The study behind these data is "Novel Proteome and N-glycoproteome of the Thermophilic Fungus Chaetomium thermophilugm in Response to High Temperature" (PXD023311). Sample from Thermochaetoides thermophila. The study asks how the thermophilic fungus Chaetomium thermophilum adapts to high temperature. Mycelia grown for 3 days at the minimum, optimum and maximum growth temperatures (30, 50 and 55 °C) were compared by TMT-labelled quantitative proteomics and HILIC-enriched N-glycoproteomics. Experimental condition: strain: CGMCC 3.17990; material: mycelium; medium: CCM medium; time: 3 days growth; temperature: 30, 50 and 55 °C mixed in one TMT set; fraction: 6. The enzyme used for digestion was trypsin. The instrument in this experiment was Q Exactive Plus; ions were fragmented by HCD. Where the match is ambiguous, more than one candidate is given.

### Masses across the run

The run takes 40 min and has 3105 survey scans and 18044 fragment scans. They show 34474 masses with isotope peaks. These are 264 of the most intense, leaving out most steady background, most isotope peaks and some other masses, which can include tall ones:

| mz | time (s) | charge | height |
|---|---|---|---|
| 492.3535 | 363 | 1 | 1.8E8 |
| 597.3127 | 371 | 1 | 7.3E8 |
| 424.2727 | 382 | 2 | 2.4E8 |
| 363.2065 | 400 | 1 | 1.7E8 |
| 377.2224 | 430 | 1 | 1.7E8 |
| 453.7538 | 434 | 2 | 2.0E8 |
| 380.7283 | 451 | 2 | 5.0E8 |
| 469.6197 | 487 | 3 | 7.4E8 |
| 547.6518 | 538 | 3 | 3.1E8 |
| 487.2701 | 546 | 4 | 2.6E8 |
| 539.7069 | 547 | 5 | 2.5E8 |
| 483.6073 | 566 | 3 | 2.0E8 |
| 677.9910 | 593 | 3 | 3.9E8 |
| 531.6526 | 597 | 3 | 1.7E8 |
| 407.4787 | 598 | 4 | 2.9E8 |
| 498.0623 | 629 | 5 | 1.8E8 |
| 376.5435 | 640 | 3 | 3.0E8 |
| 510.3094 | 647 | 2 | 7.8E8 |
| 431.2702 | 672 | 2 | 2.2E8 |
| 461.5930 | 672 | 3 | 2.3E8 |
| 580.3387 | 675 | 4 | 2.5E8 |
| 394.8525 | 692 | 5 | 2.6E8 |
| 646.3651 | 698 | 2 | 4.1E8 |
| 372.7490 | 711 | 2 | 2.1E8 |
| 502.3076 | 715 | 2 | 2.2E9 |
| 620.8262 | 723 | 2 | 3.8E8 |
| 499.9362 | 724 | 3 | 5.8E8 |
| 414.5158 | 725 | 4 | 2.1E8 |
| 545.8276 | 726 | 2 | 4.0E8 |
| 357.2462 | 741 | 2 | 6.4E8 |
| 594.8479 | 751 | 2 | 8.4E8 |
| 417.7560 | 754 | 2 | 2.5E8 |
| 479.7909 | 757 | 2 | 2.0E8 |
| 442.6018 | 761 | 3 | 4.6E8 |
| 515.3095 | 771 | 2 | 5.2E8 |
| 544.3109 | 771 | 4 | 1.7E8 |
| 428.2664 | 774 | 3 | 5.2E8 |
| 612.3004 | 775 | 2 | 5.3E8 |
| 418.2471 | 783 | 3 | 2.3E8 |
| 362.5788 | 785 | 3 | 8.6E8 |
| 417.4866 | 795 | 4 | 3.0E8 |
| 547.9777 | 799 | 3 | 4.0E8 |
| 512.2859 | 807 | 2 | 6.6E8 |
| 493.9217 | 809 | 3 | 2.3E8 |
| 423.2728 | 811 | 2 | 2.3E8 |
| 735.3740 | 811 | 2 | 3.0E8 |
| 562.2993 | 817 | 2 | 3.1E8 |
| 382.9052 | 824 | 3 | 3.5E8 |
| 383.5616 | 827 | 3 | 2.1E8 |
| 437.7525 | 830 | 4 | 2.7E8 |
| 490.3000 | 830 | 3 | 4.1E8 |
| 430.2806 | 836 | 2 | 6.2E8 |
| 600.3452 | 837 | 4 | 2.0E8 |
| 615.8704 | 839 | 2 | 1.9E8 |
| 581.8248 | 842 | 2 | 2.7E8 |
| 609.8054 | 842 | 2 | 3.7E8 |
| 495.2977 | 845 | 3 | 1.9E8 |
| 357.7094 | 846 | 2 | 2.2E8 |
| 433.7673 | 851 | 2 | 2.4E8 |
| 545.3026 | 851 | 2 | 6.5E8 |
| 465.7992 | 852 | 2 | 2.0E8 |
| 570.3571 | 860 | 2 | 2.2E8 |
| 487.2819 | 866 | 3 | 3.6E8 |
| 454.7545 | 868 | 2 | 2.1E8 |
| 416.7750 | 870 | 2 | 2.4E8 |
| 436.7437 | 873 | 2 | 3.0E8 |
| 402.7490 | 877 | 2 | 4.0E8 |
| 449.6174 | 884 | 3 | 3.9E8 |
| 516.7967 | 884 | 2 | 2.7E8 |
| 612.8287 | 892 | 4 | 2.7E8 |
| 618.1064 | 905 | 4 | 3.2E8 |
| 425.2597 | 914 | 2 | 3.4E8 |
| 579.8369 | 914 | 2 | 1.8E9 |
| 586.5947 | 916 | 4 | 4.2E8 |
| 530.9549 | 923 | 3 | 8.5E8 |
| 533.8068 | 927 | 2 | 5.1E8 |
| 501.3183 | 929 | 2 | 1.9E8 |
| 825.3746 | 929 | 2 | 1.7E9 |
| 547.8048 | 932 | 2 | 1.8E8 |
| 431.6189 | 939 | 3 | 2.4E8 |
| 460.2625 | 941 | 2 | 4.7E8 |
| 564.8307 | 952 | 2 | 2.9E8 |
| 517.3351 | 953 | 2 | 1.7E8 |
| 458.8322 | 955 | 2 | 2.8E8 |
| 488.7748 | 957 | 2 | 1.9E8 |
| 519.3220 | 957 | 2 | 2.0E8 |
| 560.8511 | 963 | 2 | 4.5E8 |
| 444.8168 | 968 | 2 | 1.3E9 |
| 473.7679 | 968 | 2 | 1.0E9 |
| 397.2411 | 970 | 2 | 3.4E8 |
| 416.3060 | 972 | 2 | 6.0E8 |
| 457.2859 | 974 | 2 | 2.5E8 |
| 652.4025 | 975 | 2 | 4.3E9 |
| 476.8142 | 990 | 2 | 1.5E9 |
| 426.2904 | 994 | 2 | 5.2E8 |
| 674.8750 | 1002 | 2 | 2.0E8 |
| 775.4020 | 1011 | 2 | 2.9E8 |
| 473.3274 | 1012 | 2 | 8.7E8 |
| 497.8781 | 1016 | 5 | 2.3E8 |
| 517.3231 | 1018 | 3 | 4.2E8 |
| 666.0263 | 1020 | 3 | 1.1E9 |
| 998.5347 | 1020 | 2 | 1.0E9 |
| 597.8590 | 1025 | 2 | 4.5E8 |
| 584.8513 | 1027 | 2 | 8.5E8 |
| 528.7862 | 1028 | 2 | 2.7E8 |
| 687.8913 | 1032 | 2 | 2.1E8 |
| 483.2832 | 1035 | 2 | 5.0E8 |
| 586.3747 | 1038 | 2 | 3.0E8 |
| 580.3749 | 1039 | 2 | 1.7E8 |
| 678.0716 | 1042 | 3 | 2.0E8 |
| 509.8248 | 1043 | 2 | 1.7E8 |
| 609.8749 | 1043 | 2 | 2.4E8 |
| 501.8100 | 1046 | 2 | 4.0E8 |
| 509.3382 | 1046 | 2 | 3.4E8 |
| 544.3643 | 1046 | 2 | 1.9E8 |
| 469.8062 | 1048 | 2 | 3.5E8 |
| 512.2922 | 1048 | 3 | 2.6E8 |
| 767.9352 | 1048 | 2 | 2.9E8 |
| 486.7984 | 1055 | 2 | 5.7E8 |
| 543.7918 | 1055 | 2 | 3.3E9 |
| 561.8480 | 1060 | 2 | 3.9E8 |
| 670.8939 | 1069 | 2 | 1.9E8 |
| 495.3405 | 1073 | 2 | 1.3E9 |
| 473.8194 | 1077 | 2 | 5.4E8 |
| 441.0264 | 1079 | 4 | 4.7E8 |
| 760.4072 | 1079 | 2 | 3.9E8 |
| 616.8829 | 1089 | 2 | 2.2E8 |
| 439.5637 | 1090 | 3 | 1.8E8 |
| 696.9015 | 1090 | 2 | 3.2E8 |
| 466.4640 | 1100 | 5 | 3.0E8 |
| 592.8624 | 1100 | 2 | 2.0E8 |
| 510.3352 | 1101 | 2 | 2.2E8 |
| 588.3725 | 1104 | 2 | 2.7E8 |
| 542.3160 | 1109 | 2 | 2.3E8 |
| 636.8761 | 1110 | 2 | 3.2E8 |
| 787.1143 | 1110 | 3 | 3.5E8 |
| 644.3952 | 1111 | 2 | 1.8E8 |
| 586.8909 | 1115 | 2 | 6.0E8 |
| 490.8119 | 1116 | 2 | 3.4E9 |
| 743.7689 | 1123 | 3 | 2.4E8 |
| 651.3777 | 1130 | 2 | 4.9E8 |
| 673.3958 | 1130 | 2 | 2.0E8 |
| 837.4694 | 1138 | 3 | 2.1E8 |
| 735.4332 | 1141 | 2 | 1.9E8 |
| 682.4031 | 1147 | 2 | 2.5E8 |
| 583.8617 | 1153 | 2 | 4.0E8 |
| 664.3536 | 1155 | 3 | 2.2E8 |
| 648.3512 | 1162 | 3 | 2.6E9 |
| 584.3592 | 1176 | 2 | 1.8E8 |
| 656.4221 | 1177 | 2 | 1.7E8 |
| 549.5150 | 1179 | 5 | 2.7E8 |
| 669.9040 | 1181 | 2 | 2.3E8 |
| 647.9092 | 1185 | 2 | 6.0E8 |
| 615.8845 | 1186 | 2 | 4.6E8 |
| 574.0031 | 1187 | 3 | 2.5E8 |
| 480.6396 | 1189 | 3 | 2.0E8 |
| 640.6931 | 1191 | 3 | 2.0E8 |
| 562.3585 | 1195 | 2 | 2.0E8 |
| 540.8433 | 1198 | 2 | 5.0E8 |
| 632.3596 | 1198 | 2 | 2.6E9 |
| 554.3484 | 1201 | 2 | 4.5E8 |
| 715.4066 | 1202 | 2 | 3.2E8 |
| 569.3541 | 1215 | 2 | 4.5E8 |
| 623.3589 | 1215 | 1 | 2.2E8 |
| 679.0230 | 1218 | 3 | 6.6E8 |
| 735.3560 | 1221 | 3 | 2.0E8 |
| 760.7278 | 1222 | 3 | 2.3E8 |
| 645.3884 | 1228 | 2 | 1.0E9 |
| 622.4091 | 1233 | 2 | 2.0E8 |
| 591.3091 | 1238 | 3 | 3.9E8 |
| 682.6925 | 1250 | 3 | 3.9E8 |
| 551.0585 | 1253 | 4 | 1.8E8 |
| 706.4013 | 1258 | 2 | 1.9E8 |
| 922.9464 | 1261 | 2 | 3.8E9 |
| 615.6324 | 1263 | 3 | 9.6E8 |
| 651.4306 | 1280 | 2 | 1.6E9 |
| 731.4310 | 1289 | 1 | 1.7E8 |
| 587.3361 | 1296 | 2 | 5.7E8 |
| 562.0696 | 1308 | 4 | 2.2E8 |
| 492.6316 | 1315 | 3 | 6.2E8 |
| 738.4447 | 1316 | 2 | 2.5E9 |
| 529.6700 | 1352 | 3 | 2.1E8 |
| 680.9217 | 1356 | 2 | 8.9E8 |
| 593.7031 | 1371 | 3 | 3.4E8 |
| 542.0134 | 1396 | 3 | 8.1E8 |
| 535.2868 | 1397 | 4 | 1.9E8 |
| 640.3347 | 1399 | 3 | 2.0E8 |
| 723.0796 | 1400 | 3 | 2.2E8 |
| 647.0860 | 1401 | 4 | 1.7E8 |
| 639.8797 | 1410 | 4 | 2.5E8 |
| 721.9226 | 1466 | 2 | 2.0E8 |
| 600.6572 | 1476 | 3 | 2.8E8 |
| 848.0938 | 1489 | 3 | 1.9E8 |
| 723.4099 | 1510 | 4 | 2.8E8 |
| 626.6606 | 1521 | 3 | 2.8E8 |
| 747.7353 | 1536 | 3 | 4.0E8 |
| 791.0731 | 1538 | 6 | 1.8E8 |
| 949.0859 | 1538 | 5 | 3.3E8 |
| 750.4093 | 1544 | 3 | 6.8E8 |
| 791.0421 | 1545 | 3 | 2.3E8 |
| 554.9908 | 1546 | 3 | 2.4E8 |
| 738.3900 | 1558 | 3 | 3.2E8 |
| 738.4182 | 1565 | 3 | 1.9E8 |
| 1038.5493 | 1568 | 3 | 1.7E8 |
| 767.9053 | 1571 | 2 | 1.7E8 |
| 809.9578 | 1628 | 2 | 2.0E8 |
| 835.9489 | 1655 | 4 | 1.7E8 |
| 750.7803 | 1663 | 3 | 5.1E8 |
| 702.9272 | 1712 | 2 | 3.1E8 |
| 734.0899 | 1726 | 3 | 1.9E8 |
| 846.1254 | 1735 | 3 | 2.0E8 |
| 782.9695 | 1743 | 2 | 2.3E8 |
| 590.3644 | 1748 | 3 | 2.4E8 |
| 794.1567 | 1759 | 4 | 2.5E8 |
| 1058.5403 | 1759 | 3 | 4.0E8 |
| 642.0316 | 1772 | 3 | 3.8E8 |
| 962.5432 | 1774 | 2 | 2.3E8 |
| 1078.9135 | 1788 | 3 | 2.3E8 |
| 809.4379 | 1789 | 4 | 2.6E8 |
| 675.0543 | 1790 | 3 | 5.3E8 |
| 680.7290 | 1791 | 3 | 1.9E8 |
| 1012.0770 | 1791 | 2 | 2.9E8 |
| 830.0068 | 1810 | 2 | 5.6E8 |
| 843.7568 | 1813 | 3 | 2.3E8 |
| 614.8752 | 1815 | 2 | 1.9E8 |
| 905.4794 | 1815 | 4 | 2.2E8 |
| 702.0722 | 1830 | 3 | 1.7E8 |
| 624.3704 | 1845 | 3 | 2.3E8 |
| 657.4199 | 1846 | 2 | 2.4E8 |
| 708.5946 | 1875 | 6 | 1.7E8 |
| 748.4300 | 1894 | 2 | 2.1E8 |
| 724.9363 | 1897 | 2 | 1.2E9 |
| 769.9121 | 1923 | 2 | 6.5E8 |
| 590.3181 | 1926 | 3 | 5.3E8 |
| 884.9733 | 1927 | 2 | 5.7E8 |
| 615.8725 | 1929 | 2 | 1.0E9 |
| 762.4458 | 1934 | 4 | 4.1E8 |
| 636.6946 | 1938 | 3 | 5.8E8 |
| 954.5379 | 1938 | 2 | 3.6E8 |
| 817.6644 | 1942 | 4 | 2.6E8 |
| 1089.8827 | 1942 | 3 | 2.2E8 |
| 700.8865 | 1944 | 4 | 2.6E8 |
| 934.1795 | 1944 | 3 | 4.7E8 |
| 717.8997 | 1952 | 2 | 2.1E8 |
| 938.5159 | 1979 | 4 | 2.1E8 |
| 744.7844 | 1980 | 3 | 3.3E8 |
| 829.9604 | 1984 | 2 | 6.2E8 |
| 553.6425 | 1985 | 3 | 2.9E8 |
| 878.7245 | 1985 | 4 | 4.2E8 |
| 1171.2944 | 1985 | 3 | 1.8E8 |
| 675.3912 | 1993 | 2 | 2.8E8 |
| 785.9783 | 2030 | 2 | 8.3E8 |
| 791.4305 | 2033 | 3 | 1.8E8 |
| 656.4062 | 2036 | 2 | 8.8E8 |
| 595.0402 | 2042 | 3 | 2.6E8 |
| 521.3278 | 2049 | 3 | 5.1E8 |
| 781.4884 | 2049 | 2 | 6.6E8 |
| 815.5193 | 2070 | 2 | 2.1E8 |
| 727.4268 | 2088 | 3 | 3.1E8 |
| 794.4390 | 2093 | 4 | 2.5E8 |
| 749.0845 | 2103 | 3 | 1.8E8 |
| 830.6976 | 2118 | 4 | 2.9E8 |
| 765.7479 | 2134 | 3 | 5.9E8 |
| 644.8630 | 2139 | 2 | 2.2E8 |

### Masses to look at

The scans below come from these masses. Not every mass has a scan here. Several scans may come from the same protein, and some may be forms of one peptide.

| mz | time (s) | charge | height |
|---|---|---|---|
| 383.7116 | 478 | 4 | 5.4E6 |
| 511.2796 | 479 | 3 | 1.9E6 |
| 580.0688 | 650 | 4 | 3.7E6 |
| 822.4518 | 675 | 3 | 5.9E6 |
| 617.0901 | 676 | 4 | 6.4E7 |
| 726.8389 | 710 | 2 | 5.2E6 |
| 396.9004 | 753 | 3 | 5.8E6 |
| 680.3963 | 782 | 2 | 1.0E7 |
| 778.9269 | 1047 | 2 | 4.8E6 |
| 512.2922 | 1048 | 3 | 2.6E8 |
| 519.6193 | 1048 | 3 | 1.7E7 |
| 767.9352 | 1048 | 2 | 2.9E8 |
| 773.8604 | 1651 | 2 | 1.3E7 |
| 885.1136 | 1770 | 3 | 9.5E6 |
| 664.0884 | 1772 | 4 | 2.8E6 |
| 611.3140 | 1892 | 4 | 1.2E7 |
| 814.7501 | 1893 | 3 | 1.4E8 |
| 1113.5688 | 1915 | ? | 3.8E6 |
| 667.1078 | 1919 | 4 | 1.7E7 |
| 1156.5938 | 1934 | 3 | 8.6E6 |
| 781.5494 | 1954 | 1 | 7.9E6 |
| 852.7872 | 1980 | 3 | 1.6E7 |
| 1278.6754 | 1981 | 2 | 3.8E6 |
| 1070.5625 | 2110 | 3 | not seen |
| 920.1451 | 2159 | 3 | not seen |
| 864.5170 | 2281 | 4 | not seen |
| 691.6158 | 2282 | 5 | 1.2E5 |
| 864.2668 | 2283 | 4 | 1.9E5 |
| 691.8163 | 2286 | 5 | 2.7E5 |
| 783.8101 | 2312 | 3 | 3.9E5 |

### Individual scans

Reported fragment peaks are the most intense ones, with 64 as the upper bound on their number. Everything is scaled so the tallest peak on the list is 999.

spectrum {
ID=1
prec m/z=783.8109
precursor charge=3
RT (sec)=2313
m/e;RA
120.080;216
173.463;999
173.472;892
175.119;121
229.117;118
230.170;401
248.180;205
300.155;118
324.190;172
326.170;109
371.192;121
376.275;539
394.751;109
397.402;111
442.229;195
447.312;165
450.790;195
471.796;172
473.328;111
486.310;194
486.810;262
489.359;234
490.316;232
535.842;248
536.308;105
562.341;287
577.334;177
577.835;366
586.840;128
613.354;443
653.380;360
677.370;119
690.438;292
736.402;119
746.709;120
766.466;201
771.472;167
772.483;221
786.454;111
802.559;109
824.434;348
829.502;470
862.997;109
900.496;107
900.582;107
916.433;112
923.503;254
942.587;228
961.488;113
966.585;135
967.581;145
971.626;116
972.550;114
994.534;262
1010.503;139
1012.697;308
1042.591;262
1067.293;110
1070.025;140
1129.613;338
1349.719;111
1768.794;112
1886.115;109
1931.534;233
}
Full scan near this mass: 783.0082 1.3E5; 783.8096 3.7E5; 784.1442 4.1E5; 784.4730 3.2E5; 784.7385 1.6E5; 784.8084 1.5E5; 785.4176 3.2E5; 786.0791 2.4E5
Top hit: (+229.16)-LIAYPIAVEALSLIYNK(+229.16) (confidence 0.90)
What each peak is:
  376.275 y1
  230.170 intact tag
  653.380 y3
  690.438 b4
  490.316 y2
  766.466 y4
  967.581 y6 13C
  966.585 y6
  971.626 b7
  900.582 b6

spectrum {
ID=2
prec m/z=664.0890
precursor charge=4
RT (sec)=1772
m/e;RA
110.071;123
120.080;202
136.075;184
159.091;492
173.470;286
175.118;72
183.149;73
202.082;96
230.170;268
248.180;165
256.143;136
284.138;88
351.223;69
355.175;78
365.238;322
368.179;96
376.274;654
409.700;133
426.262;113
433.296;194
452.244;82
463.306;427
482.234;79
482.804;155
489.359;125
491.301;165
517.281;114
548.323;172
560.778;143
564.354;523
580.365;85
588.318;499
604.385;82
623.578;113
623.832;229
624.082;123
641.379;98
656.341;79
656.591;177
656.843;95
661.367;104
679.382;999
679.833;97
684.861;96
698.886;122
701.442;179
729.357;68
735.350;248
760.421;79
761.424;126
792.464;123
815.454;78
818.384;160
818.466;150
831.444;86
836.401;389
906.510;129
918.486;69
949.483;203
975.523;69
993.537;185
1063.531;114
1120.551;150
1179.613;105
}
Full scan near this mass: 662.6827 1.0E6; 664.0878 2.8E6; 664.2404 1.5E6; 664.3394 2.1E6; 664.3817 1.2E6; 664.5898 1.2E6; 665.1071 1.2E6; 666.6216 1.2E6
Top hit: (+229.16)-GETAM(+15.99)TINGPWAWSNIDTSK(+229.16) (confidence 0.99)
What each peak is:
  679.382 y4
  376.274 y1
  564.354 y3
  588.318 b4
  159.091 immonium W
  463.306 y2
  836.401 b6
  230.170 intact tag
  735.350 b5
  949.483 b7
  993.537 y7
  818.384 b6-18
  1120.551 b9
  256.143 PW-28 internal
  906.510 y6
  792.464 y5
  1063.531 b8
  517.281 b3
  1179.613 y8
  661.367 y4-18
  202.082 SN internal
  284.138 PW internal
  355.175 PWA internal
  975.523 y7-18

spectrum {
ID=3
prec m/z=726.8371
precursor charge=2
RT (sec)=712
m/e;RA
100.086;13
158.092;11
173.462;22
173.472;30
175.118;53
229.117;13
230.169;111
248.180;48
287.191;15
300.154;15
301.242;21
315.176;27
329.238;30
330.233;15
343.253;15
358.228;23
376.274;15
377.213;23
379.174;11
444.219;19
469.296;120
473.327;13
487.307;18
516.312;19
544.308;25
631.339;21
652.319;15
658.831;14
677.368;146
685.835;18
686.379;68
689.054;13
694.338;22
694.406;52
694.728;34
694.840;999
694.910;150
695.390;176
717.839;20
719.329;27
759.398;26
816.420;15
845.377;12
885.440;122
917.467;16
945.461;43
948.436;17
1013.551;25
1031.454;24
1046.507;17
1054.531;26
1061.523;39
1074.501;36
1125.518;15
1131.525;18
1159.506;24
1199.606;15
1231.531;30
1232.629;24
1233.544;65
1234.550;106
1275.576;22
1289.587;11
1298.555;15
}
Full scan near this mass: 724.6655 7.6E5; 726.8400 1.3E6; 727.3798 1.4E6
Top hit: (+229.16)-GAWSQGEEGM(+15.99)R (confidence 0.90)
What each peak is:
  694.840 precursor-64^2
  230.169 intact tag
  175.118 y1
  945.461 b7
  1074.501 b8
  315.176 y3-64
  759.398 b5
  544.308 b3
  1031.454 y9-64
  358.228 b2
  631.339 b4
  717.839 precursor-18^2
  444.219 y4-64
  516.312 a3
  1131.525 b9
  1046.507 a8
  917.467 a7
  330.233 a2
  287.191 b1
  816.420 b6
  845.377 y8-64
  379.174 y3
  158.092 y1-17

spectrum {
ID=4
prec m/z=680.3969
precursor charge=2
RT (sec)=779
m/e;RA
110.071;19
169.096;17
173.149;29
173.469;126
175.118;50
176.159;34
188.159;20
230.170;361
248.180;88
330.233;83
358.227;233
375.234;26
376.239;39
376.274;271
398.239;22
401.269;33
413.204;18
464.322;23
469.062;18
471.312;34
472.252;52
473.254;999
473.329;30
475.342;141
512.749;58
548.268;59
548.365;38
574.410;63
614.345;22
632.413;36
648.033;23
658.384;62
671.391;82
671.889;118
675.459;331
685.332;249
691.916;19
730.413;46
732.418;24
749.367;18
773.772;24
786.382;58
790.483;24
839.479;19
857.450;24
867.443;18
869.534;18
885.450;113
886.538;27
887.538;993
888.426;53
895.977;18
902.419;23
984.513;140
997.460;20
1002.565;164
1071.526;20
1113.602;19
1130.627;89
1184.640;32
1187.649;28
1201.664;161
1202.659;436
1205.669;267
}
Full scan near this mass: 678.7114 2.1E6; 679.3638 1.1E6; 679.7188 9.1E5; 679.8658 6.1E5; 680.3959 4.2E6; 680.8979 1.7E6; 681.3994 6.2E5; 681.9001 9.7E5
Top hit: (+229.16)-QDPDTVVK(+229.16) (confidence 0.99)
What each peak is:
  473.254 b2
  887.538 y6
  230.170 intact tag
  675.459 y4
  376.274 y1
  685.332 b4
  358.227 b1
  1002.565 y7
  475.342 y2
  984.513 b7
  671.889 precursor-17^2
  885.450 b6
  330.233 a1
  671.391 precursor-18^2
  574.410 y3
  786.382 b5
  857.450 a6
  790.483 y5
  413.204 PDTV internal
  869.534 y6-18
  867.443 b6-18

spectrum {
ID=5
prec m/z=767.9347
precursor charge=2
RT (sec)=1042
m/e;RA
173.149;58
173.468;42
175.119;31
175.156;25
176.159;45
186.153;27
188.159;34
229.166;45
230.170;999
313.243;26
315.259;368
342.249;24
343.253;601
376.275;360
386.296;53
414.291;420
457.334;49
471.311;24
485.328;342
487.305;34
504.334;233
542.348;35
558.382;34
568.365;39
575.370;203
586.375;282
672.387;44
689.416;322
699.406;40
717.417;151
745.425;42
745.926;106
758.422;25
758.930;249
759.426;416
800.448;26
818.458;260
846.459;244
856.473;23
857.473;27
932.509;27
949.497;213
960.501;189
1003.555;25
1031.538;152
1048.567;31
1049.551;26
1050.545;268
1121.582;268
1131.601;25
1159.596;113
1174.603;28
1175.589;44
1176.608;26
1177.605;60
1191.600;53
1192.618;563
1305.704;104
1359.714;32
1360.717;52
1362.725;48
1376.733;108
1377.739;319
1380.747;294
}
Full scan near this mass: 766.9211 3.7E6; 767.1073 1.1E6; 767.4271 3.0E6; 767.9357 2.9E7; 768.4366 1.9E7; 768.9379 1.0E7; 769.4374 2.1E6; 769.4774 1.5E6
Top hit: (+229.16)-IAATMENAQK(+229.16) (confidence 0.99)
What each peak is:
  230.170 intact tag
  343.253 b1
  1192.618 y9
  414.291 b2
  759.426 precursor-17^2
  315.259 a1
  376.275 y1
  485.328 b3
  689.416 y4
  586.375 b4
  1050.545 y7
  1121.582 y8
  818.458 y5
  758.930 precursor-18^2
  846.459 b6
  504.334 y2
  949.497 y6
  575.370 y3
  960.501 b7
  1031.538 b8
  717.417 b5
  1159.596 b9
  386.296 a2
  457.334 a3
  672.387 y4-17
  1175.589 y9-17
  699.406 b5-18
  568.365 b4-18
  558.382 a4
  487.305 y2-17
  1174.603 y9-18
  932.509 a7
  800.448 y5-18
  1131.601 a9

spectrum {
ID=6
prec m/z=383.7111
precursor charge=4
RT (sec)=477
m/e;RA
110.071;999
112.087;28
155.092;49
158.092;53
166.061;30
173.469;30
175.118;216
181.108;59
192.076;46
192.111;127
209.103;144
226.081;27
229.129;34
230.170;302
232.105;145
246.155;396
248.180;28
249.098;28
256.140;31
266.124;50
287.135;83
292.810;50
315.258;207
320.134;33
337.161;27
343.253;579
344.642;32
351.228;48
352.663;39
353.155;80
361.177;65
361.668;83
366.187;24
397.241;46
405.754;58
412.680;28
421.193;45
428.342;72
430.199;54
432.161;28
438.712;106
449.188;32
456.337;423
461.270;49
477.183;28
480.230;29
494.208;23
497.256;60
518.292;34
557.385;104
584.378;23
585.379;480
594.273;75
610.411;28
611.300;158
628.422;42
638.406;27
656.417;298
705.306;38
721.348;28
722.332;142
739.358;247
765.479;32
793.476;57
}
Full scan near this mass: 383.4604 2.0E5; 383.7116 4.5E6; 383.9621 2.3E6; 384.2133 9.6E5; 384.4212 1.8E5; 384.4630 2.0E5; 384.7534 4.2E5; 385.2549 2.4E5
Top hit: (+229.16)-LLEAHQNNHAR (confidence 0.99)
What each peak is:
  110.071 immonium H
  343.253 b1
  585.379 b3
  456.337 b2
  246.155 y2
  230.170 intact tag
  656.417 b4
  739.358 y6
  175.118 y1
  315.258 a1
  611.300 y5
  209.103 AH internal
  722.332 y6-17
  192.111 y3^2
  438.712 y7^2
  557.385 a3
  361.668 y6-17^2
  594.273 y5-17
  428.342 a2
  497.256 y4
  181.108 AH-28 internal
  793.476 b5
  430.199 y7-17^2
  158.092 y1-17
  266.124 HQ internal
  292.810 y7^3
  461.270 b6^2
  397.241 b5^2
  628.422 a4
  518.292 b7^2
  229.129 y2-17
  765.479 a5
  480.230 y4-17
  112.087 immonium R-17
  337.161 AHQ internal
  638.406 b4-18
  366.187 y3-17
  494.208 HQNN internal

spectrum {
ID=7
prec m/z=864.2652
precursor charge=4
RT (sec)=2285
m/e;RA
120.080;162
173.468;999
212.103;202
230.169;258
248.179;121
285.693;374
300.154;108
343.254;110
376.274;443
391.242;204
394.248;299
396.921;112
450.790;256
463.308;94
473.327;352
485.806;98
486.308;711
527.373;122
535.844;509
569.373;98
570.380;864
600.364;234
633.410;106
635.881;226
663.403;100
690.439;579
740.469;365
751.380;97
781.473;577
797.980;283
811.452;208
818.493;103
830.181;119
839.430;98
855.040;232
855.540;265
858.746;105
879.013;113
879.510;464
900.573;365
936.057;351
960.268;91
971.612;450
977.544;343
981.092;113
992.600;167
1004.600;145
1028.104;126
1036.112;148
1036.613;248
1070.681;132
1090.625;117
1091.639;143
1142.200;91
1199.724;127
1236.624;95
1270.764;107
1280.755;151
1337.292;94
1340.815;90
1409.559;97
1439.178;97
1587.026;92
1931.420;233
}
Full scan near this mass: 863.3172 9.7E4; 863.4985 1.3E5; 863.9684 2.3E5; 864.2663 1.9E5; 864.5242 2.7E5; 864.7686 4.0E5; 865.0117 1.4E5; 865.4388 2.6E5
Against scan 1, the neutral mass is about 1104.62 Da heavier. The peaks in common include scan 1's b4, b6, b7 and y1.
Top hit: (+229.16)-LIAYPIAVEALSLIYN(+0.98)K(+229.16)DLLPNPPK(+229.16) (confidence 0.98)
What each peak is:
  570.380 y3
  690.439 b4
  781.473 y5
  879.510 y11^2
  971.612 b7
  376.274 y1
  285.693 y3^2
  740.469 y9^2
  900.573 b6
  473.327 y2
  936.057 y12^2
  797.980 y10^2
  230.169 intact tag
  1036.613 y14^2 13C
  391.242 y5^2
  212.103 PN internal
  992.600 y13^2
  1280.755 b19^2
  1036.112 y14^2
  1070.681 b8
  1199.724 b9
  527.373 b3
  343.254 b1
  300.154 AVE internal
  1270.764 b10
  751.380 YN(+0.98)K(+229.16)D internal
  1337.292 b20^2

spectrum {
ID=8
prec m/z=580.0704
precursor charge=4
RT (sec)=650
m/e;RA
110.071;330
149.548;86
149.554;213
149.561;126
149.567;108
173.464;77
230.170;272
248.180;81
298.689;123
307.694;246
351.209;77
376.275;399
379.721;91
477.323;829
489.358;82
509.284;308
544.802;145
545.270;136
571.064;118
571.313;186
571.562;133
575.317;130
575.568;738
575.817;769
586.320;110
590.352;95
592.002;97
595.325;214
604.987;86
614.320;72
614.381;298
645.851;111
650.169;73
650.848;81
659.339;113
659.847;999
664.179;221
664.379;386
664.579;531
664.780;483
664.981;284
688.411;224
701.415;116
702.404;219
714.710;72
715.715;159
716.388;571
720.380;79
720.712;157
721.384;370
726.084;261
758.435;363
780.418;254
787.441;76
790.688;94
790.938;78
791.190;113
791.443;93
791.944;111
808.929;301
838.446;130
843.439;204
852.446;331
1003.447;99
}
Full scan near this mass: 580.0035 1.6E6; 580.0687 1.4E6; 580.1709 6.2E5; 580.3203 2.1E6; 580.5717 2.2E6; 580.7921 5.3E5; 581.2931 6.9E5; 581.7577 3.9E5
Top hit: (+229.16)-EADK(+229.16)DATELQGSHTK(+229.16) (confidence 0.99)
What each peak is:
  659.847 b8^2
  477.323 y2
  575.817 precursor-17^4
  575.568 precursor-18^4
  716.388 b9^2
  376.275 y1
  758.435 y5
  852.446 b12^2
  110.071 immonium H
  509.284 b5^2
  808.929 b11^2
  614.381 y3
  230.170 intact tag
  780.418 b10^2
  307.694 y3^2
  595.325 b7^2
  843.439 b12-18^2
  544.802 b6^2
  545.270 b3
  298.689 y3-18^2
  701.415 y4
  586.320 b7-18^2
  379.721 y5^2
  351.209 y4^2
  614.320 b13^3

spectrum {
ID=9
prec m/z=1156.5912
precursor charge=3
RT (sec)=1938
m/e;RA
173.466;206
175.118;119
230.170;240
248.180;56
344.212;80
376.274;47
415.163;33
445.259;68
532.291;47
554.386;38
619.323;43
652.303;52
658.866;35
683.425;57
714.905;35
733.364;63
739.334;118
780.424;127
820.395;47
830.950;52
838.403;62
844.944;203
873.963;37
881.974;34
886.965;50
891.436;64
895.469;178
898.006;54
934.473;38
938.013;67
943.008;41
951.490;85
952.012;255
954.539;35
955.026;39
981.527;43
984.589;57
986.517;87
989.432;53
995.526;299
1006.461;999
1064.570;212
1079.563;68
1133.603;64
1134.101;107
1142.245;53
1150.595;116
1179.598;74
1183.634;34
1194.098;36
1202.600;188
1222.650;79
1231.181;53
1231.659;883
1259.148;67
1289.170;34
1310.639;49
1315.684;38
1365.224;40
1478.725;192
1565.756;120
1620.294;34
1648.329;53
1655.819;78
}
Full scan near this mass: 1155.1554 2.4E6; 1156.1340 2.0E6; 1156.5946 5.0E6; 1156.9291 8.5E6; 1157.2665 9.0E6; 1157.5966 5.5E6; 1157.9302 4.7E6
Top hit: (+229.16)-NTSSNSADPVK(+229.16)ETLSPAMDILVSSNFER (confidence 0.99)
What each peak is:
  1006.461 b8
  1231.659 y20^2
  995.526 b15^2
  952.012 b14^2
  230.170 intact tag
  1064.570 y9
  844.944 b12^2
  1478.725 y13
  895.469 b13^2
  780.424 b11^2
  1565.756 y14
  175.118 y1
  739.334 y6
  1150.595 precursor-18^3
  1134.101 y18^2 13C
  986.517 b15-18^2
  951.490 y8
  344.212 b1
  1222.650 y20-18^2
  1179.598 y10
  1079.563 b17^2
  445.259 b2
  1259.148 b20^2
  1133.603 y18^2
  891.436 b7
  733.364 b5
  838.403 y7
  683.425 PVK(+229.16)E internal
  989.432 b8-17
  652.303 y5
  1310.639 y11
  532.291 b3
  820.395 b6
  619.323 b4
  943.008 b14-18^2
  1365.224 b22^2
  554.386 PVK(+229.16) internal
  1315.684 b21^2
  1194.098 b19-17^2
  1289.170 y21^2
  415.163 PAMD internal

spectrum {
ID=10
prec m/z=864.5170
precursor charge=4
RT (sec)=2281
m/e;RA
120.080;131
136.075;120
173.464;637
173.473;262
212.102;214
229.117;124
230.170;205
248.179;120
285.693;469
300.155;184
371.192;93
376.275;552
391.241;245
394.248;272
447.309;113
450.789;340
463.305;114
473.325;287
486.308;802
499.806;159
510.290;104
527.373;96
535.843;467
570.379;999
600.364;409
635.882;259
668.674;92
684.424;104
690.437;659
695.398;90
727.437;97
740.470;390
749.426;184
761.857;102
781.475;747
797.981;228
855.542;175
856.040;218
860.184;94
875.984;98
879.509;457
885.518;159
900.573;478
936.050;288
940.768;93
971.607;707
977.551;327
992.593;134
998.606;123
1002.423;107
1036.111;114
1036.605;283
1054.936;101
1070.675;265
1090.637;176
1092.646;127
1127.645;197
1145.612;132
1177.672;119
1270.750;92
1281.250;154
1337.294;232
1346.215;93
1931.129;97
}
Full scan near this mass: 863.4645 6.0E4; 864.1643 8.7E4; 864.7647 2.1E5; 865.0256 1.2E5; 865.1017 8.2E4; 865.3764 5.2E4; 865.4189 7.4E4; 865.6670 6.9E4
Top hit: (+229.16)-LIAYPIAVEALSLIYN(+0.98)K(+229.16)DLLPNPPK(+229.16) as its M+1 isotope (confidence 0.90)
What each peak is:
  570.379 y3
  781.475 y5
  971.607 b7
  690.437 b4
  376.275 y1
  900.573 b6
  285.693 y3^2
  879.509 y11^2
  740.470 y9^2
  936.050 y12^2
  473.325 y2
  1036.605 y14^2 13C
  1070.675 b8
  391.241 y5^2
  1337.294 b20^2
  797.981 y10^2
  212.102 PN internal
  230.170 intact tag
  300.155 AVE internal
  992.593 y13^2
  1092.646 y15^2
  229.117 VE internal
  136.075 immonium Y
  1036.111 y14^2
  510.290 PIAVE internal
  684.424 y4
  527.373 b3
  371.192 AVEA internal
  1270.750 b10

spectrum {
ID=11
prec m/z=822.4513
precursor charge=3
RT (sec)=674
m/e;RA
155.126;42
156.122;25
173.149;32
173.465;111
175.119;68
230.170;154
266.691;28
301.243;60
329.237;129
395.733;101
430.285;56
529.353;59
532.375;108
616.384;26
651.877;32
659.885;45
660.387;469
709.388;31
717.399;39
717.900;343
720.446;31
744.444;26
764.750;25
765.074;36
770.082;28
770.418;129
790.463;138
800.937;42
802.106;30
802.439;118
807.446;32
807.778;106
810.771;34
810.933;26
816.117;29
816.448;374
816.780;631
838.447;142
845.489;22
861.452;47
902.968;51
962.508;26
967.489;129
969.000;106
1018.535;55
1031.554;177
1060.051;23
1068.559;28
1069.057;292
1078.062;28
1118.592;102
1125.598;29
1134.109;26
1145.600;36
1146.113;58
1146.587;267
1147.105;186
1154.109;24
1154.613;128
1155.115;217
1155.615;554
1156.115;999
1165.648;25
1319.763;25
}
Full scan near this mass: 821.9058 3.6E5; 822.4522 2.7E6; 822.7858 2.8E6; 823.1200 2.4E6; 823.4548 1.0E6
Top hit: (+229.16)-VTVSQTADDK(+229.16)GDEEK(+229.16)R (confidence 0.99)
What each peak is:
  816.780 precursor-17^3
  660.387 y7^2
  816.448 precursor-18^3
  717.900 y8^2
  1069.057 y15^2
  1146.587 b9
  1031.554 b8
  230.170 intact tag
  838.447 b12^2
  790.463 y4
  329.237 b1
  967.489 b14^2
  532.375 y2
  969.000 y13^2
  1118.592 a9
  395.733 y4^2
  175.119 y1
  301.243 a1
  529.353 b3
  1146.113 b15^2
  430.285 b2
  1018.535 y14^2
  902.968 b13^2
  861.452 y11^2
  651.877 y7-17^2
  709.388 y8-17^2
  266.691 y2^2
  744.444 b5
  962.508 y6
  810.933 y10^2
  616.384 b4
  1319.763 y7
  1060.051 y15-18^2
  845.489 b6

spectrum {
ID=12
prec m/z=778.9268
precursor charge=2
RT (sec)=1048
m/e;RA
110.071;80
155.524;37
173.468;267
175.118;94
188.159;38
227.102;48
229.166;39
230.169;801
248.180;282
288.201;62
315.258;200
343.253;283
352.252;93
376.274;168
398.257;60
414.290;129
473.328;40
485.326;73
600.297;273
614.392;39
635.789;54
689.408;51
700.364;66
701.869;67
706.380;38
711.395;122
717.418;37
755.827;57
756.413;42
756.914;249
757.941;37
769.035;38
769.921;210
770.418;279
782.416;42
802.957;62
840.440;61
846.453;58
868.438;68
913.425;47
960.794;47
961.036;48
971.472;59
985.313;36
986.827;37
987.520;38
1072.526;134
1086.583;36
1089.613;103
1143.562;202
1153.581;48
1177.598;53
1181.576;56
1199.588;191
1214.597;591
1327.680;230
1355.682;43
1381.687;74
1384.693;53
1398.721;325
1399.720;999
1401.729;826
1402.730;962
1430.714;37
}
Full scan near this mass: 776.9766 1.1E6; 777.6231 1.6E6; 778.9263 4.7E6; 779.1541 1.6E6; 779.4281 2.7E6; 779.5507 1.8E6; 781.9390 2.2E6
Compared with scan 5, the neutral mass is about 21.98 Da heavier. Shared peaks include scan 5's b1, b2, b3, b5, y1 and y4. Moved by the same mass: that scan's b6 to 868.438, b9 to 1181.576, y5 to 840.440, y6 to 971.472, y7 to 1072.526.
Top hit: (+229.16)-IAATMENAQK(+229.16) with a sodium ion in place of a proton (+21.982 Da) (unlocalised) (confidence 0.90)
What each peak is:
  230.169 intact tag
  1214.597 y9
  343.253 b1
  770.418 precursor-17^2
  769.921 precursor-18^2
  1143.562 y8
  315.258 a1
  376.274 y1
  1072.526 y7
  414.290 b2
  485.326 b3
  868.438 b6
  840.440 y5
  971.472 y6
  1181.576 b9
  689.408 y4
  1153.581 a9
  717.418 b5

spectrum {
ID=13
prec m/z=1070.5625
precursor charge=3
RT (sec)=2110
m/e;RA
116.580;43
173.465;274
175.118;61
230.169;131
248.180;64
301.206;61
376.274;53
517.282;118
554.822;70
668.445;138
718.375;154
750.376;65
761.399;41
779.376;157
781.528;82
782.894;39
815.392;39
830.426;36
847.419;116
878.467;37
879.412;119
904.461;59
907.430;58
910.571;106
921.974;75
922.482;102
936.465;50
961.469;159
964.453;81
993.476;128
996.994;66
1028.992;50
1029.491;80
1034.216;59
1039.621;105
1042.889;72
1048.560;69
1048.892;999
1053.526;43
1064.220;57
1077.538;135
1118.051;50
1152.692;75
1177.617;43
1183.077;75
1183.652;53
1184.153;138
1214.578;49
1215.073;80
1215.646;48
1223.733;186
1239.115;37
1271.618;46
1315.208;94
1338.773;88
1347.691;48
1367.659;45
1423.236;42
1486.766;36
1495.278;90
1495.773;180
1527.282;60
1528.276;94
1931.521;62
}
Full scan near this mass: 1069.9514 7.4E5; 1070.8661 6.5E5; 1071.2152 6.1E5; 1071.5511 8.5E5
Top hit: (+229.16)-ATDFDK(+229.16)M(+15.99)TDEEIDALEELPLVIAR as its M+1 isotope (confidence 0.99)
What each peak is:
  1048.892 precursor-64^3
  1223.733 y11
  779.376 b5
  668.445 y6
  1184.153 y19-64^2 13C
  230.169 intact tag
  993.476 b13^2
  879.412 b11^2
  517.282 b3
  910.571 y8
  1039.621 y9
  1338.773 y12
  781.528 y7
  1215.073 b17^2 13C
  1029.491 b14^2 13C
  1152.692 y10
  750.376 b9^2
  301.206 b1
  175.118 y1
  904.461 y16-17^2
  1064.220 precursor-18^3
  1183.652 y19-64^2
  1028.992 b14^2
  1214.578 b17^2
  1215.646 y19^2
  1367.659 b20-17^2

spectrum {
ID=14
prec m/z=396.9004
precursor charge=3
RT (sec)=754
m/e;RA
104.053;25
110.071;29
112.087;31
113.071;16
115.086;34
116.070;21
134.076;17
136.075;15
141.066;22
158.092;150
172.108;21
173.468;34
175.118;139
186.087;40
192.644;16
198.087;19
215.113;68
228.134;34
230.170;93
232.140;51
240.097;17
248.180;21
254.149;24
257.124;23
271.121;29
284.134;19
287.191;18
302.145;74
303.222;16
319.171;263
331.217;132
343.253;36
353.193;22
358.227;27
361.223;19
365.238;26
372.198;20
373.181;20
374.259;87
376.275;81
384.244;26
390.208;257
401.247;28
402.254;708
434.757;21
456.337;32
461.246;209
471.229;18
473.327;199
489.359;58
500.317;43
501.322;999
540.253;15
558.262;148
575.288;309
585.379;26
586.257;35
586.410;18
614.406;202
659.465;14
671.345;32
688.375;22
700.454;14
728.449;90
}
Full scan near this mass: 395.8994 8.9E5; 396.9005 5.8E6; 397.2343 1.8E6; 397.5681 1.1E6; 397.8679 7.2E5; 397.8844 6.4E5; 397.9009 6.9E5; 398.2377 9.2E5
Top hit: (+229.16)-TAVINAASGR (confidence 0.99)
What each peak is:
  501.322 b3
  402.254 b2
  575.288 y6
  319.171 y3
  390.208 y4
  461.246 y5
  614.406 b4
  473.327 a3
  158.092 y1-17
  558.262 y6-17
  175.118 y1
  331.217 b1
  230.170 intact tag
  728.449 b5
  374.259 a2
  302.145 y3-17
  215.113 y2-17
  232.140 y2
  186.087 NA internal
  228.134 IN internal
  671.345 y7-17
  112.087 immonium R-17
  384.244 b2-18
  257.124 NAA internal
  688.375 y7
  372.198 y4-18
  373.181 y4-17
  586.410 a4
  303.222 a1
  700.454 a5

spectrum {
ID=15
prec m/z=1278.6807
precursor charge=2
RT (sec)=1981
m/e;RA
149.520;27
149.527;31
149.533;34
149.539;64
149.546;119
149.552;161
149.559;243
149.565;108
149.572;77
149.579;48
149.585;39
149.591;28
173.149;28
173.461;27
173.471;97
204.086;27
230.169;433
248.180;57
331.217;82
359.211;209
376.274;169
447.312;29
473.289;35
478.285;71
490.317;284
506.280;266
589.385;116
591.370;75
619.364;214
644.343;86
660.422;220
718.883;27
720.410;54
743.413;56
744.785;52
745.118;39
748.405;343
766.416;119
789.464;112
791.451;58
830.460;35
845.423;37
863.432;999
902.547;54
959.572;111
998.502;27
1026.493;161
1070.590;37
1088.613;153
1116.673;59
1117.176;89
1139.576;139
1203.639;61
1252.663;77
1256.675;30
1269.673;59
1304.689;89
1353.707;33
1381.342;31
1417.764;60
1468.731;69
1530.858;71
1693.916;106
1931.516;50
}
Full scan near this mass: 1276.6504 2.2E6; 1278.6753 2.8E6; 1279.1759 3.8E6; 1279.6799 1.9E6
Top hit: (+229.16)-EFLEN(+0.98)YLLTDEGLEAVNK(+229.16) (confidence 0.99)
What each peak is:
  863.432 b5
  230.169 intact tag
  748.405 b4
  490.317 y2
  506.280 b2
  660.422 y4
  619.364 b3
  359.211 b1
  376.274 y1
  1026.493 b6
  1088.613 y8
  1139.576 b7
  589.385 y3
  789.464 y5
  959.572 y7
  1693.916 y13
  1304.689 y10
  331.217 a1
  1252.663 b8
  591.370 a3
  478.285 a2
  1530.858 y12
  1468.731 b10
  1203.639 y9
  1417.764 y11
  1269.673 precursor-18^2
  720.410 a4
  902.547 y6
  845.423 b5-18
  473.289 y2-17
  1353.707 b9
  998.502 a6

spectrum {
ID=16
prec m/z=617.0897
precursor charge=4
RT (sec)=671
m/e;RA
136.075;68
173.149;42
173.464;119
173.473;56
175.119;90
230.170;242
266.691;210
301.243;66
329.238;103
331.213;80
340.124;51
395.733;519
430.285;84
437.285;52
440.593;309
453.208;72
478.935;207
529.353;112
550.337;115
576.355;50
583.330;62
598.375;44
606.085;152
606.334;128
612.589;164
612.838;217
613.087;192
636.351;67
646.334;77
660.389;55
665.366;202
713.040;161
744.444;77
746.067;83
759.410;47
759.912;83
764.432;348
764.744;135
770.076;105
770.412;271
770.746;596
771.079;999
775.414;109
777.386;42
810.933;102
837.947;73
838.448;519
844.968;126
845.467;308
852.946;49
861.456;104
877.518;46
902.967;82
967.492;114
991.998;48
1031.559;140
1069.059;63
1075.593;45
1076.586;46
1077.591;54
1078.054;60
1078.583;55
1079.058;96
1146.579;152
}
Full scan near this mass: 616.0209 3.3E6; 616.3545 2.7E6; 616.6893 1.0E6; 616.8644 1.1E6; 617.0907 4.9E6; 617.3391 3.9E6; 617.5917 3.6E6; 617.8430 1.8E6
The same neutral mass as scan 11, at another charge and at about the same time. Recurring here: that scan's b14^2, y1, y2^2, y4^2, y7^2, y10^2, y11^2 and y15^2.
Top hit: (+229.16)-VTVSQTADDK(+229.16)GDEEK(+229.16)R (confidence 0.99)
What each peak is:
  838.448 b12^2
  395.733 y4^2
  440.593 y7^3
  230.170 intact tag
  612.838 precursor-17^4
  266.691 y2^2
  478.935 y8^3
  613.087 precursor-17^4 13C
  612.589 precursor-18^4
  713.040 y15^3
  1146.579 b9
  1031.559 b8
  967.492 b14^2
  529.353 b3
  775.414 y9^2
  861.456 y11^2
  329.238 b1
  810.933 y10^2
  175.119 y1
  430.285 b2
  902.967 b13^2
  331.213 y3^2
  646.334 y13^3
  744.444 b5
  301.243 a1
  1069.059 y15^2
  660.389 y7^2
  852.946 y11-17^2
  598.375 b4-18

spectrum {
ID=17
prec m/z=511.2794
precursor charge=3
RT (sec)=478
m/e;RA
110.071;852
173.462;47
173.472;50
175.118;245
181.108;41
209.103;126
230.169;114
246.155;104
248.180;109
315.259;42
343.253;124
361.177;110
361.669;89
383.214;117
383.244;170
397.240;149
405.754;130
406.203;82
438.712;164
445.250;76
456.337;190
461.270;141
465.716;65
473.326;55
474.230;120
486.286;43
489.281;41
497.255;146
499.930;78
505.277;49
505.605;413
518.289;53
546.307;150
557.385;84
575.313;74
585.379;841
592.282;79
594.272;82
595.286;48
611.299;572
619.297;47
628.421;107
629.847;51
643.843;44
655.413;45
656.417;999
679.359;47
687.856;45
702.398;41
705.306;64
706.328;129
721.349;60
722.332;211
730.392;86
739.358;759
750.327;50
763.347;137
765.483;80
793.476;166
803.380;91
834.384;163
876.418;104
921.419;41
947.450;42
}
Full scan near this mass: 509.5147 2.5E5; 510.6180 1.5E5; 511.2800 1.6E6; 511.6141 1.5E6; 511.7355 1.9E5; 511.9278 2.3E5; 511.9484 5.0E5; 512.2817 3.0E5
The same neutral mass as scan 6, in a different charge state and at about the same time. The peaks in common include that scan's b6^2, b7^2, y1, y2, y4, y5, y6 and y7^2.
Top hit: (+229.16)-LLEAHQNNHAR (confidence 0.99)
What each peak is:
  656.417 b4
  110.071 immonium H
  585.379 b3
  739.358 y6
  611.299 y5
  505.605 precursor-17^3
  175.118 y1
  722.332 y6-17
  456.337 b2
  793.476 b5
  438.712 y7^2
  397.240 b5^2
  497.255 y4
  461.270 b6^2
  209.103 AH internal
  343.253 b1
  474.230 y8^2
  383.214 y3
  230.169 intact tag
  628.421 a4
  876.418 y7
  246.155 y2
  361.669 y6-17^2
  557.385 a3
  594.272 y5-17
  765.483 a5
  575.313 b8^2
  465.716 y8-17^2
  518.289 b7^2
  505.277 precursor-18^3
  679.359 b10^2
  643.843 b9^2
  315.259 a1
  947.450 y8
  181.108 AH-28 internal

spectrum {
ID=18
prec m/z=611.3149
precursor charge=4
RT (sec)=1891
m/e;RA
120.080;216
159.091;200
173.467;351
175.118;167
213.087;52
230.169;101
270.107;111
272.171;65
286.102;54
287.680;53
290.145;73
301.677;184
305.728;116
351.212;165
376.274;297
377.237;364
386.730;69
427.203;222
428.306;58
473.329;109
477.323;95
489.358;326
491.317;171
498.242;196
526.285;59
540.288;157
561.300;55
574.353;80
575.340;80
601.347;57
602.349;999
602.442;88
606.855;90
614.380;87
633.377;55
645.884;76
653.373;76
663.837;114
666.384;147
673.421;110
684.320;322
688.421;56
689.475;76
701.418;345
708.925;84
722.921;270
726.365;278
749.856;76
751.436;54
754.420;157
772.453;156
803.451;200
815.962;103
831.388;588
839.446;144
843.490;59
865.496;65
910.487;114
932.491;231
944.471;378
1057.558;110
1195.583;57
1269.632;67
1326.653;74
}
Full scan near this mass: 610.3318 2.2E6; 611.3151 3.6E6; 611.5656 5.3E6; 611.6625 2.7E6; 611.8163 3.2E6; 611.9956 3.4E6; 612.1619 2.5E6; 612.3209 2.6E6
Top hit: (+229.16)-FPQVAATGDGPDIIFWAHDR (confidence 0.99)
What each peak is:
  602.349 b3
  831.388 y6
  944.471 y7
  377.237 b1
  701.418 b4
  684.320 y5
  427.203 y3
  120.080 immonium F
  159.091 immonium W
  498.242 y4
  175.118 y1
  772.453 b5
  663.837 y11^2
  270.107 DGP internal
  1057.558 y8
  673.421 a4
  230.169 intact tag
  574.353 a3
  749.856 y13^2
  1326.653 y11
  290.145 y2
  1269.632 y10
  843.490 b6
  213.087 PD internal
Looks chimeric with: (+229.16)-FPTLDEFTLLHDR, charge 3, m/z 611.66; its peaks: y4 540.288, b3 575.340, y5 653.373, b4 688.421, y6 754.420, b5 803.451, b6 932.491

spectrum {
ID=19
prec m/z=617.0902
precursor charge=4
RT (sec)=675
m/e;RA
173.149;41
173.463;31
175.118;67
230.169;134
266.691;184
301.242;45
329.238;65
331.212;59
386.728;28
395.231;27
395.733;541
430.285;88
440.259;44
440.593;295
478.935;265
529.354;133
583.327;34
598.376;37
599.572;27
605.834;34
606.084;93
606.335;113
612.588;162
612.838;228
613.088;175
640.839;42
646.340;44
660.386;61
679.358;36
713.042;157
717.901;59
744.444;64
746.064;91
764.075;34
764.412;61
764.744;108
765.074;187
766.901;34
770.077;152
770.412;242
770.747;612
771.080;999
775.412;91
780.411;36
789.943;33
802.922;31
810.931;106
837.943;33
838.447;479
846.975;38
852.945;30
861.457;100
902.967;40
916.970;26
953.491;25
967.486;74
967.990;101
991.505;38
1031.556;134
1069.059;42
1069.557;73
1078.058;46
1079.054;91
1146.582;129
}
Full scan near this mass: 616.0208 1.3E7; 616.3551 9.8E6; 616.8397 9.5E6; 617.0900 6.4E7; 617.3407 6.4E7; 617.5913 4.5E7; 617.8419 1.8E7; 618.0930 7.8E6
Same neutral mass as scan 11, at another charge and at about the same time. Recurring here: that scan's y1, y2^2, y4^2, y7^2, y8^2, y10^2, y11^2 and y15^2.
Top hit: (+229.16)-VTVSQTADDK(+229.16)GDEEK(+229.16)R (confidence 0.99)
What each peak is:
  395.733 y4^2
  838.447 b12^2
  440.593 y7^3
  478.935 y8^3
  612.838 precursor-17^4
  765.074 b15^3 13C2
  266.691 y2^2
  613.088 precursor-17^4 13C
  612.588 precursor-18^4
  713.042 y15^3
  1031.556 b8
  230.169 intact tag
  529.354 b3
  1146.582 b9
  764.744 b15^3 13C
  810.931 y10^2
  967.990 b14^2 13C
  861.457 y11^2
  775.412 y9^2
  430.285 b2
  967.486 b14^2
  1069.557 y15^2 13C
  175.118 y1
  329.238 b1
  744.444 b5
  660.386 y7^2
  764.412 b15^3
  717.901 y8^2
  331.212 y3^2
  301.242 a1
  646.340 y13^3
  1069.059 y15^2
  902.967 b13^2
  598.376 b4-18
  679.358 y14^3
  766.901 y9-17^2
  852.945 y11-17^2
  386.728 y4-18^2
  916.970 y12-17^2

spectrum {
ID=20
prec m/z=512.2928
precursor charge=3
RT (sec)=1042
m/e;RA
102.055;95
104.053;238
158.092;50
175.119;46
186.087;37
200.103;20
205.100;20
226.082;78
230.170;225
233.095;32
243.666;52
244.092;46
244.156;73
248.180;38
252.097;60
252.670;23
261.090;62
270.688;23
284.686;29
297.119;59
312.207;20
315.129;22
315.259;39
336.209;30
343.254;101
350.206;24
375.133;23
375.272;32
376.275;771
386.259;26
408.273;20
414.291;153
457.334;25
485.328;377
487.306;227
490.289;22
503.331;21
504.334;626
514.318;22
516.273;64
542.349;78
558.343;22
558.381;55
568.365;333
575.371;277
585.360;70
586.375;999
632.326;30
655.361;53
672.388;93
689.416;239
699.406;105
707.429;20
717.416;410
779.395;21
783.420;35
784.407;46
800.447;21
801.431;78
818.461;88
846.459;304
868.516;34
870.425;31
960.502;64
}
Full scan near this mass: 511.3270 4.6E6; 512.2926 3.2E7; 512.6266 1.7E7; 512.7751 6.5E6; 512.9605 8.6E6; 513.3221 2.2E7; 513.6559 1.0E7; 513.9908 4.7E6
Same neutral mass as scan 5, in a different charge state and at about the same time. The peaks in common include that scan's b5, b6, b7, y1, y2, y3, y4 and y5.
Top hit: (+229.16)-IAATMENAQK(+229.16) (confidence 0.99)
What each peak is:
  586.375 b4
  376.275 y1
  504.334 y2
  717.416 b5
  485.328 b3
  568.365 b4-18
  846.459 b6
  575.371 y3
  689.416 y4
  104.053 immonium M
  487.306 y2-17
  230.170 intact tag
  414.291 b2
  699.406 b5-18
  343.254 b1
  102.055 immonium E
  672.388 y4-17
  818.461 y5
  226.082 EN-18 internal
  801.431 y5-17
  244.156 y2-17^2
  960.502 b7
  261.090 ME internal
  297.119 ENA-18 internal
  558.381 a4
  158.092 NA-28 internal
  244.092 EN internal
  315.259 a1
  186.087 NA internal
  233.095 TM internal
  457.334 a3
  252.670 y2^2
  375.133 MEN internal
  315.129 ENA internal
  558.343 y3-17
  800.447 y5-18
  200.103 AQ internal
  205.100 TM-28 internal

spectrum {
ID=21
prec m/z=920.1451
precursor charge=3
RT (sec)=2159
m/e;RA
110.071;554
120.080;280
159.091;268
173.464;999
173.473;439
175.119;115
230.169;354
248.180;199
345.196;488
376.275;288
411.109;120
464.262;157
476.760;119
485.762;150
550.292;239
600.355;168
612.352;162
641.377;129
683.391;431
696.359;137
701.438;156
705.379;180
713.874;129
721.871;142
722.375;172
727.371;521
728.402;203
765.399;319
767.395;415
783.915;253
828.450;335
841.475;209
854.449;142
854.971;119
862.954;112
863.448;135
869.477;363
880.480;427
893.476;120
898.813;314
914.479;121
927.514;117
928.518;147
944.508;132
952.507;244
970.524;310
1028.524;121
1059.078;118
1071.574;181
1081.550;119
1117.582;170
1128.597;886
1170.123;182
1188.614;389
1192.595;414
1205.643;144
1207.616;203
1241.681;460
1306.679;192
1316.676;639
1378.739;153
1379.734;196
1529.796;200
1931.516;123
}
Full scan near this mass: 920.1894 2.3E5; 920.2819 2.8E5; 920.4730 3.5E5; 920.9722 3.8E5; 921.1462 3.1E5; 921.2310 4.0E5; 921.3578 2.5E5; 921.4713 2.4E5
Top hit: (+229.16)-DPGLAWTFAQHLGTEIAM(+15.99)ASQIR (confidence 0.99)
What each peak is:
  1128.597 y11-64
  1316.676 b10
  110.071 immonium H
  727.371 b11^2
  345.196 b1
  1241.681 y12-64
  683.391 b5
  1192.595 y11
  1188.614 b9
  869.477 b6
  230.169 intact tag
  898.813 precursor-64^3
  970.524 b7
  120.080 immonium F
  159.091 immonium W
  783.915 b12^2
  952.507 b7-18
  841.475 a6
  1207.616 y22^2
  728.402 y7-64
  1379.734 y13-64 13C
  1071.574 y10-64
  722.375 y13^2 13C
  1117.582 b8
  612.352 b4
  1378.739 y13-64
  721.871 y13^2
  863.448 b14^2 13C
  914.479 precursor-17^3
  175.119 y1
  862.954 b14^2

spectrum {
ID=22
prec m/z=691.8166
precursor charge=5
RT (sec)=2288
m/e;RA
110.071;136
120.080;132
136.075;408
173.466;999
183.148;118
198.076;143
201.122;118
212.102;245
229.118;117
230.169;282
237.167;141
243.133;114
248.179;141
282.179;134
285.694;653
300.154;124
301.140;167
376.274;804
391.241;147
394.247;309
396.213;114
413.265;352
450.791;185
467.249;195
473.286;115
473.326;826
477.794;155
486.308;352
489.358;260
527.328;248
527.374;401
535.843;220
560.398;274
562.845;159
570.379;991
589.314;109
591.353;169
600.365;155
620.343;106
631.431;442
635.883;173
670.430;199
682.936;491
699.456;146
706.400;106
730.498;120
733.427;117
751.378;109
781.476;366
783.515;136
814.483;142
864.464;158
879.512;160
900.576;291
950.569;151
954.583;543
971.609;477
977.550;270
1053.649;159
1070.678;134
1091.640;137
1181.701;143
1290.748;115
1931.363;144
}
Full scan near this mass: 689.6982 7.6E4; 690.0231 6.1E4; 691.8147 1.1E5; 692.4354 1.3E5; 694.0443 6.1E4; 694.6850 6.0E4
Top hit: (+229.16)-LIAYPIAVEALSLIYN(+0.98)K(+229.16)DLLPNPPK(+229.16) as its M+1 isotope (confidence 0.90)
What each peak is:
  570.379 y3
  473.326 y2
  376.274 y1
  285.694 y3^2
  971.609 b7
  136.075 immonium Y
  527.374 b3
  781.476 y5
  900.576 b6
  230.169 intact tag
  879.512 y11^2
  391.241 y5^2
  699.456 K(+229.16)DLL internal
  1181.701 b9-18
  237.167 y2^2
  1070.678 b8
  282.179 PIA internal
  300.154 AVE internal
  751.378 YN(+0.98)K(+229.16)D internal

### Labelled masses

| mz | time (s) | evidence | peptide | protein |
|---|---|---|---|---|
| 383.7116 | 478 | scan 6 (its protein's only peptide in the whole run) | (+229.16)-LLEAHQNNHAR | MED4 (rests on one peptide) |
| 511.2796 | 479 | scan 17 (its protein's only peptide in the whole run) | (+229.16)-LLEAHQNNHAR | MED4 (rests on one peptide) |
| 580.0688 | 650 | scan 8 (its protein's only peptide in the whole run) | (+229.16)-EADK(+229.16)DATELQGSHTK(+229.16) | PHD zinc finger-like protein (G0S0I1) (rests on one peptide) |
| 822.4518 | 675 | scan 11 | (+229.16)-VTVSQTADDK(+229.16)GDEEK(+229.16)R | P-type Na(+) transporter (G0S451) |
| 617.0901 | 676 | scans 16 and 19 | (+229.16)-VTVSQTADDK(+229.16)GDEEK(+229.16)R | P-type Na(+) transporter (G0S451) |
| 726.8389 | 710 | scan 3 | (+229.16)-GAWSQGEEGM(+15.99)R | P-type Na(+) transporter (G0S451) |
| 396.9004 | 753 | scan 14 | (+229.16)-TAVINAASGR | malE |
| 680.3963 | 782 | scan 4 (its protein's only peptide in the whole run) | (+229.16)-QDPDTVVK(+229.16) | Serine/threonine-protein phosphatase 2A activator (G0SAI0) (rests on one peptide) |
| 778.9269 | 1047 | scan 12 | (+229.16)-IAATMENAQK(+229.16) with a sodium ion in place of a proton (+21.982 Da) (unlocalised) | malE |
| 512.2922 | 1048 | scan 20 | (+229.16)-IAATMENAQK(+229.16) | malE |
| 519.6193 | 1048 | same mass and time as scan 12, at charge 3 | (+229.16)-IAATMENAQK(+229.16), carrying a sodium ion in place of a proton (+21.982 Da) at an undetermined site | malE |
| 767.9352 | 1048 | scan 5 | (+229.16)-IAATMENAQK(+229.16) | malE |
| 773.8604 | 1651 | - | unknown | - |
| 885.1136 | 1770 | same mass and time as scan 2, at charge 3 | (+229.16)-GETAM(+15.99)TINGPWAWSNIDTSK(+229.16) | malE |
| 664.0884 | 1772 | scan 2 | (+229.16)-GETAM(+15.99)TINGPWAWSNIDTSK(+229.16) | malE |
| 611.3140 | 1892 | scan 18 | (+229.16)-FPQVAATGDGPDIIFWAHDR | malE |
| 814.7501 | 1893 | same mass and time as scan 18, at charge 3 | (+229.16)-FPQVAATGDGPDIIFWAHDR | malE |
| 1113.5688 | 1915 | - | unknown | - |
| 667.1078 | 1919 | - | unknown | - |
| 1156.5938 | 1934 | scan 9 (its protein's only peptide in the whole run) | (+229.16)-NTSSNSADPVK(+229.16)ETLSPAMDILVSSNFER | Threonine synthase (G0RZ80) (rests on one peptide) |
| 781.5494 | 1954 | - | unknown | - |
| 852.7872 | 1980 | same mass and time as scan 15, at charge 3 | (+229.16)-EFLEN(+0.98)YLLTDEGLEAVNK(+229.16) | malE |
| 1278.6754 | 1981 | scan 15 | (+229.16)-EFLEN(+0.98)YLLTDEGLEAVNK(+229.16) | malE |
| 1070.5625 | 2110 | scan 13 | (+229.16)-ATDFDK(+229.16)M(+15.99)TDEEIDALEELPLVIAR as its M+1 isotope | P-type Na(+) transporter (G0S451) |
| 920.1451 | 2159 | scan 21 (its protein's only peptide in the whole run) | (+229.16)-DPGLAWTFAQHLGTEIAM(+15.99)ASQIR | NADH:flavin oxidoreductase/NADH oxidase N-terminal domain-containing protein (G0S9V6) (rests on one peptide) |
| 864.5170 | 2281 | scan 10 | (+229.16)-LIAYPIAVEALSLIYN(+0.98)K(+229.16)DLLPNPPK(+229.16) as its M+1 isotope | malE |
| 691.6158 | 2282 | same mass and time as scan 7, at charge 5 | (+229.16)-LIAYPIAVEALSLIYN(+0.98)K(+229.16)DLLPNPPK(+229.16) | malE |
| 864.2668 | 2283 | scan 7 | (+229.16)-LIAYPIAVEALSLIYN(+0.98)K(+229.16)DLLPNPPK(+229.16) | malE |
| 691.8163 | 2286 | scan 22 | (+229.16)-LIAYPIAVEALSLIYN(+0.98)K(+229.16)DLLPNPPK(+229.16) as its M+1 isotope | malE |
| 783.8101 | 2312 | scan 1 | (+229.16)-LIAYPIAVEALSLIYNK(+229.16) | malE |

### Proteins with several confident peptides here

- Scans 1, 2, 5, 7, 10, 12, 14, 15, 18, 20 and 22: 7 peptides of Maltose/maltodextrin-binding periplasmic protein (malE, P0AEX9, Escherichia coli). These scans cover residues 73-92, 129-153, 246-265, 304-321, 343-352 and 371-380 of its 396 residues.
- Scans 3, 11, 13, 16 and 19: 3 peptides of P-type Na(+) transporter (CTHT_0030720, G0S451, Chaetomium thermophilum). These scans cover residues 417-432, 733-756 and 1089-1099 of its 1158 residues.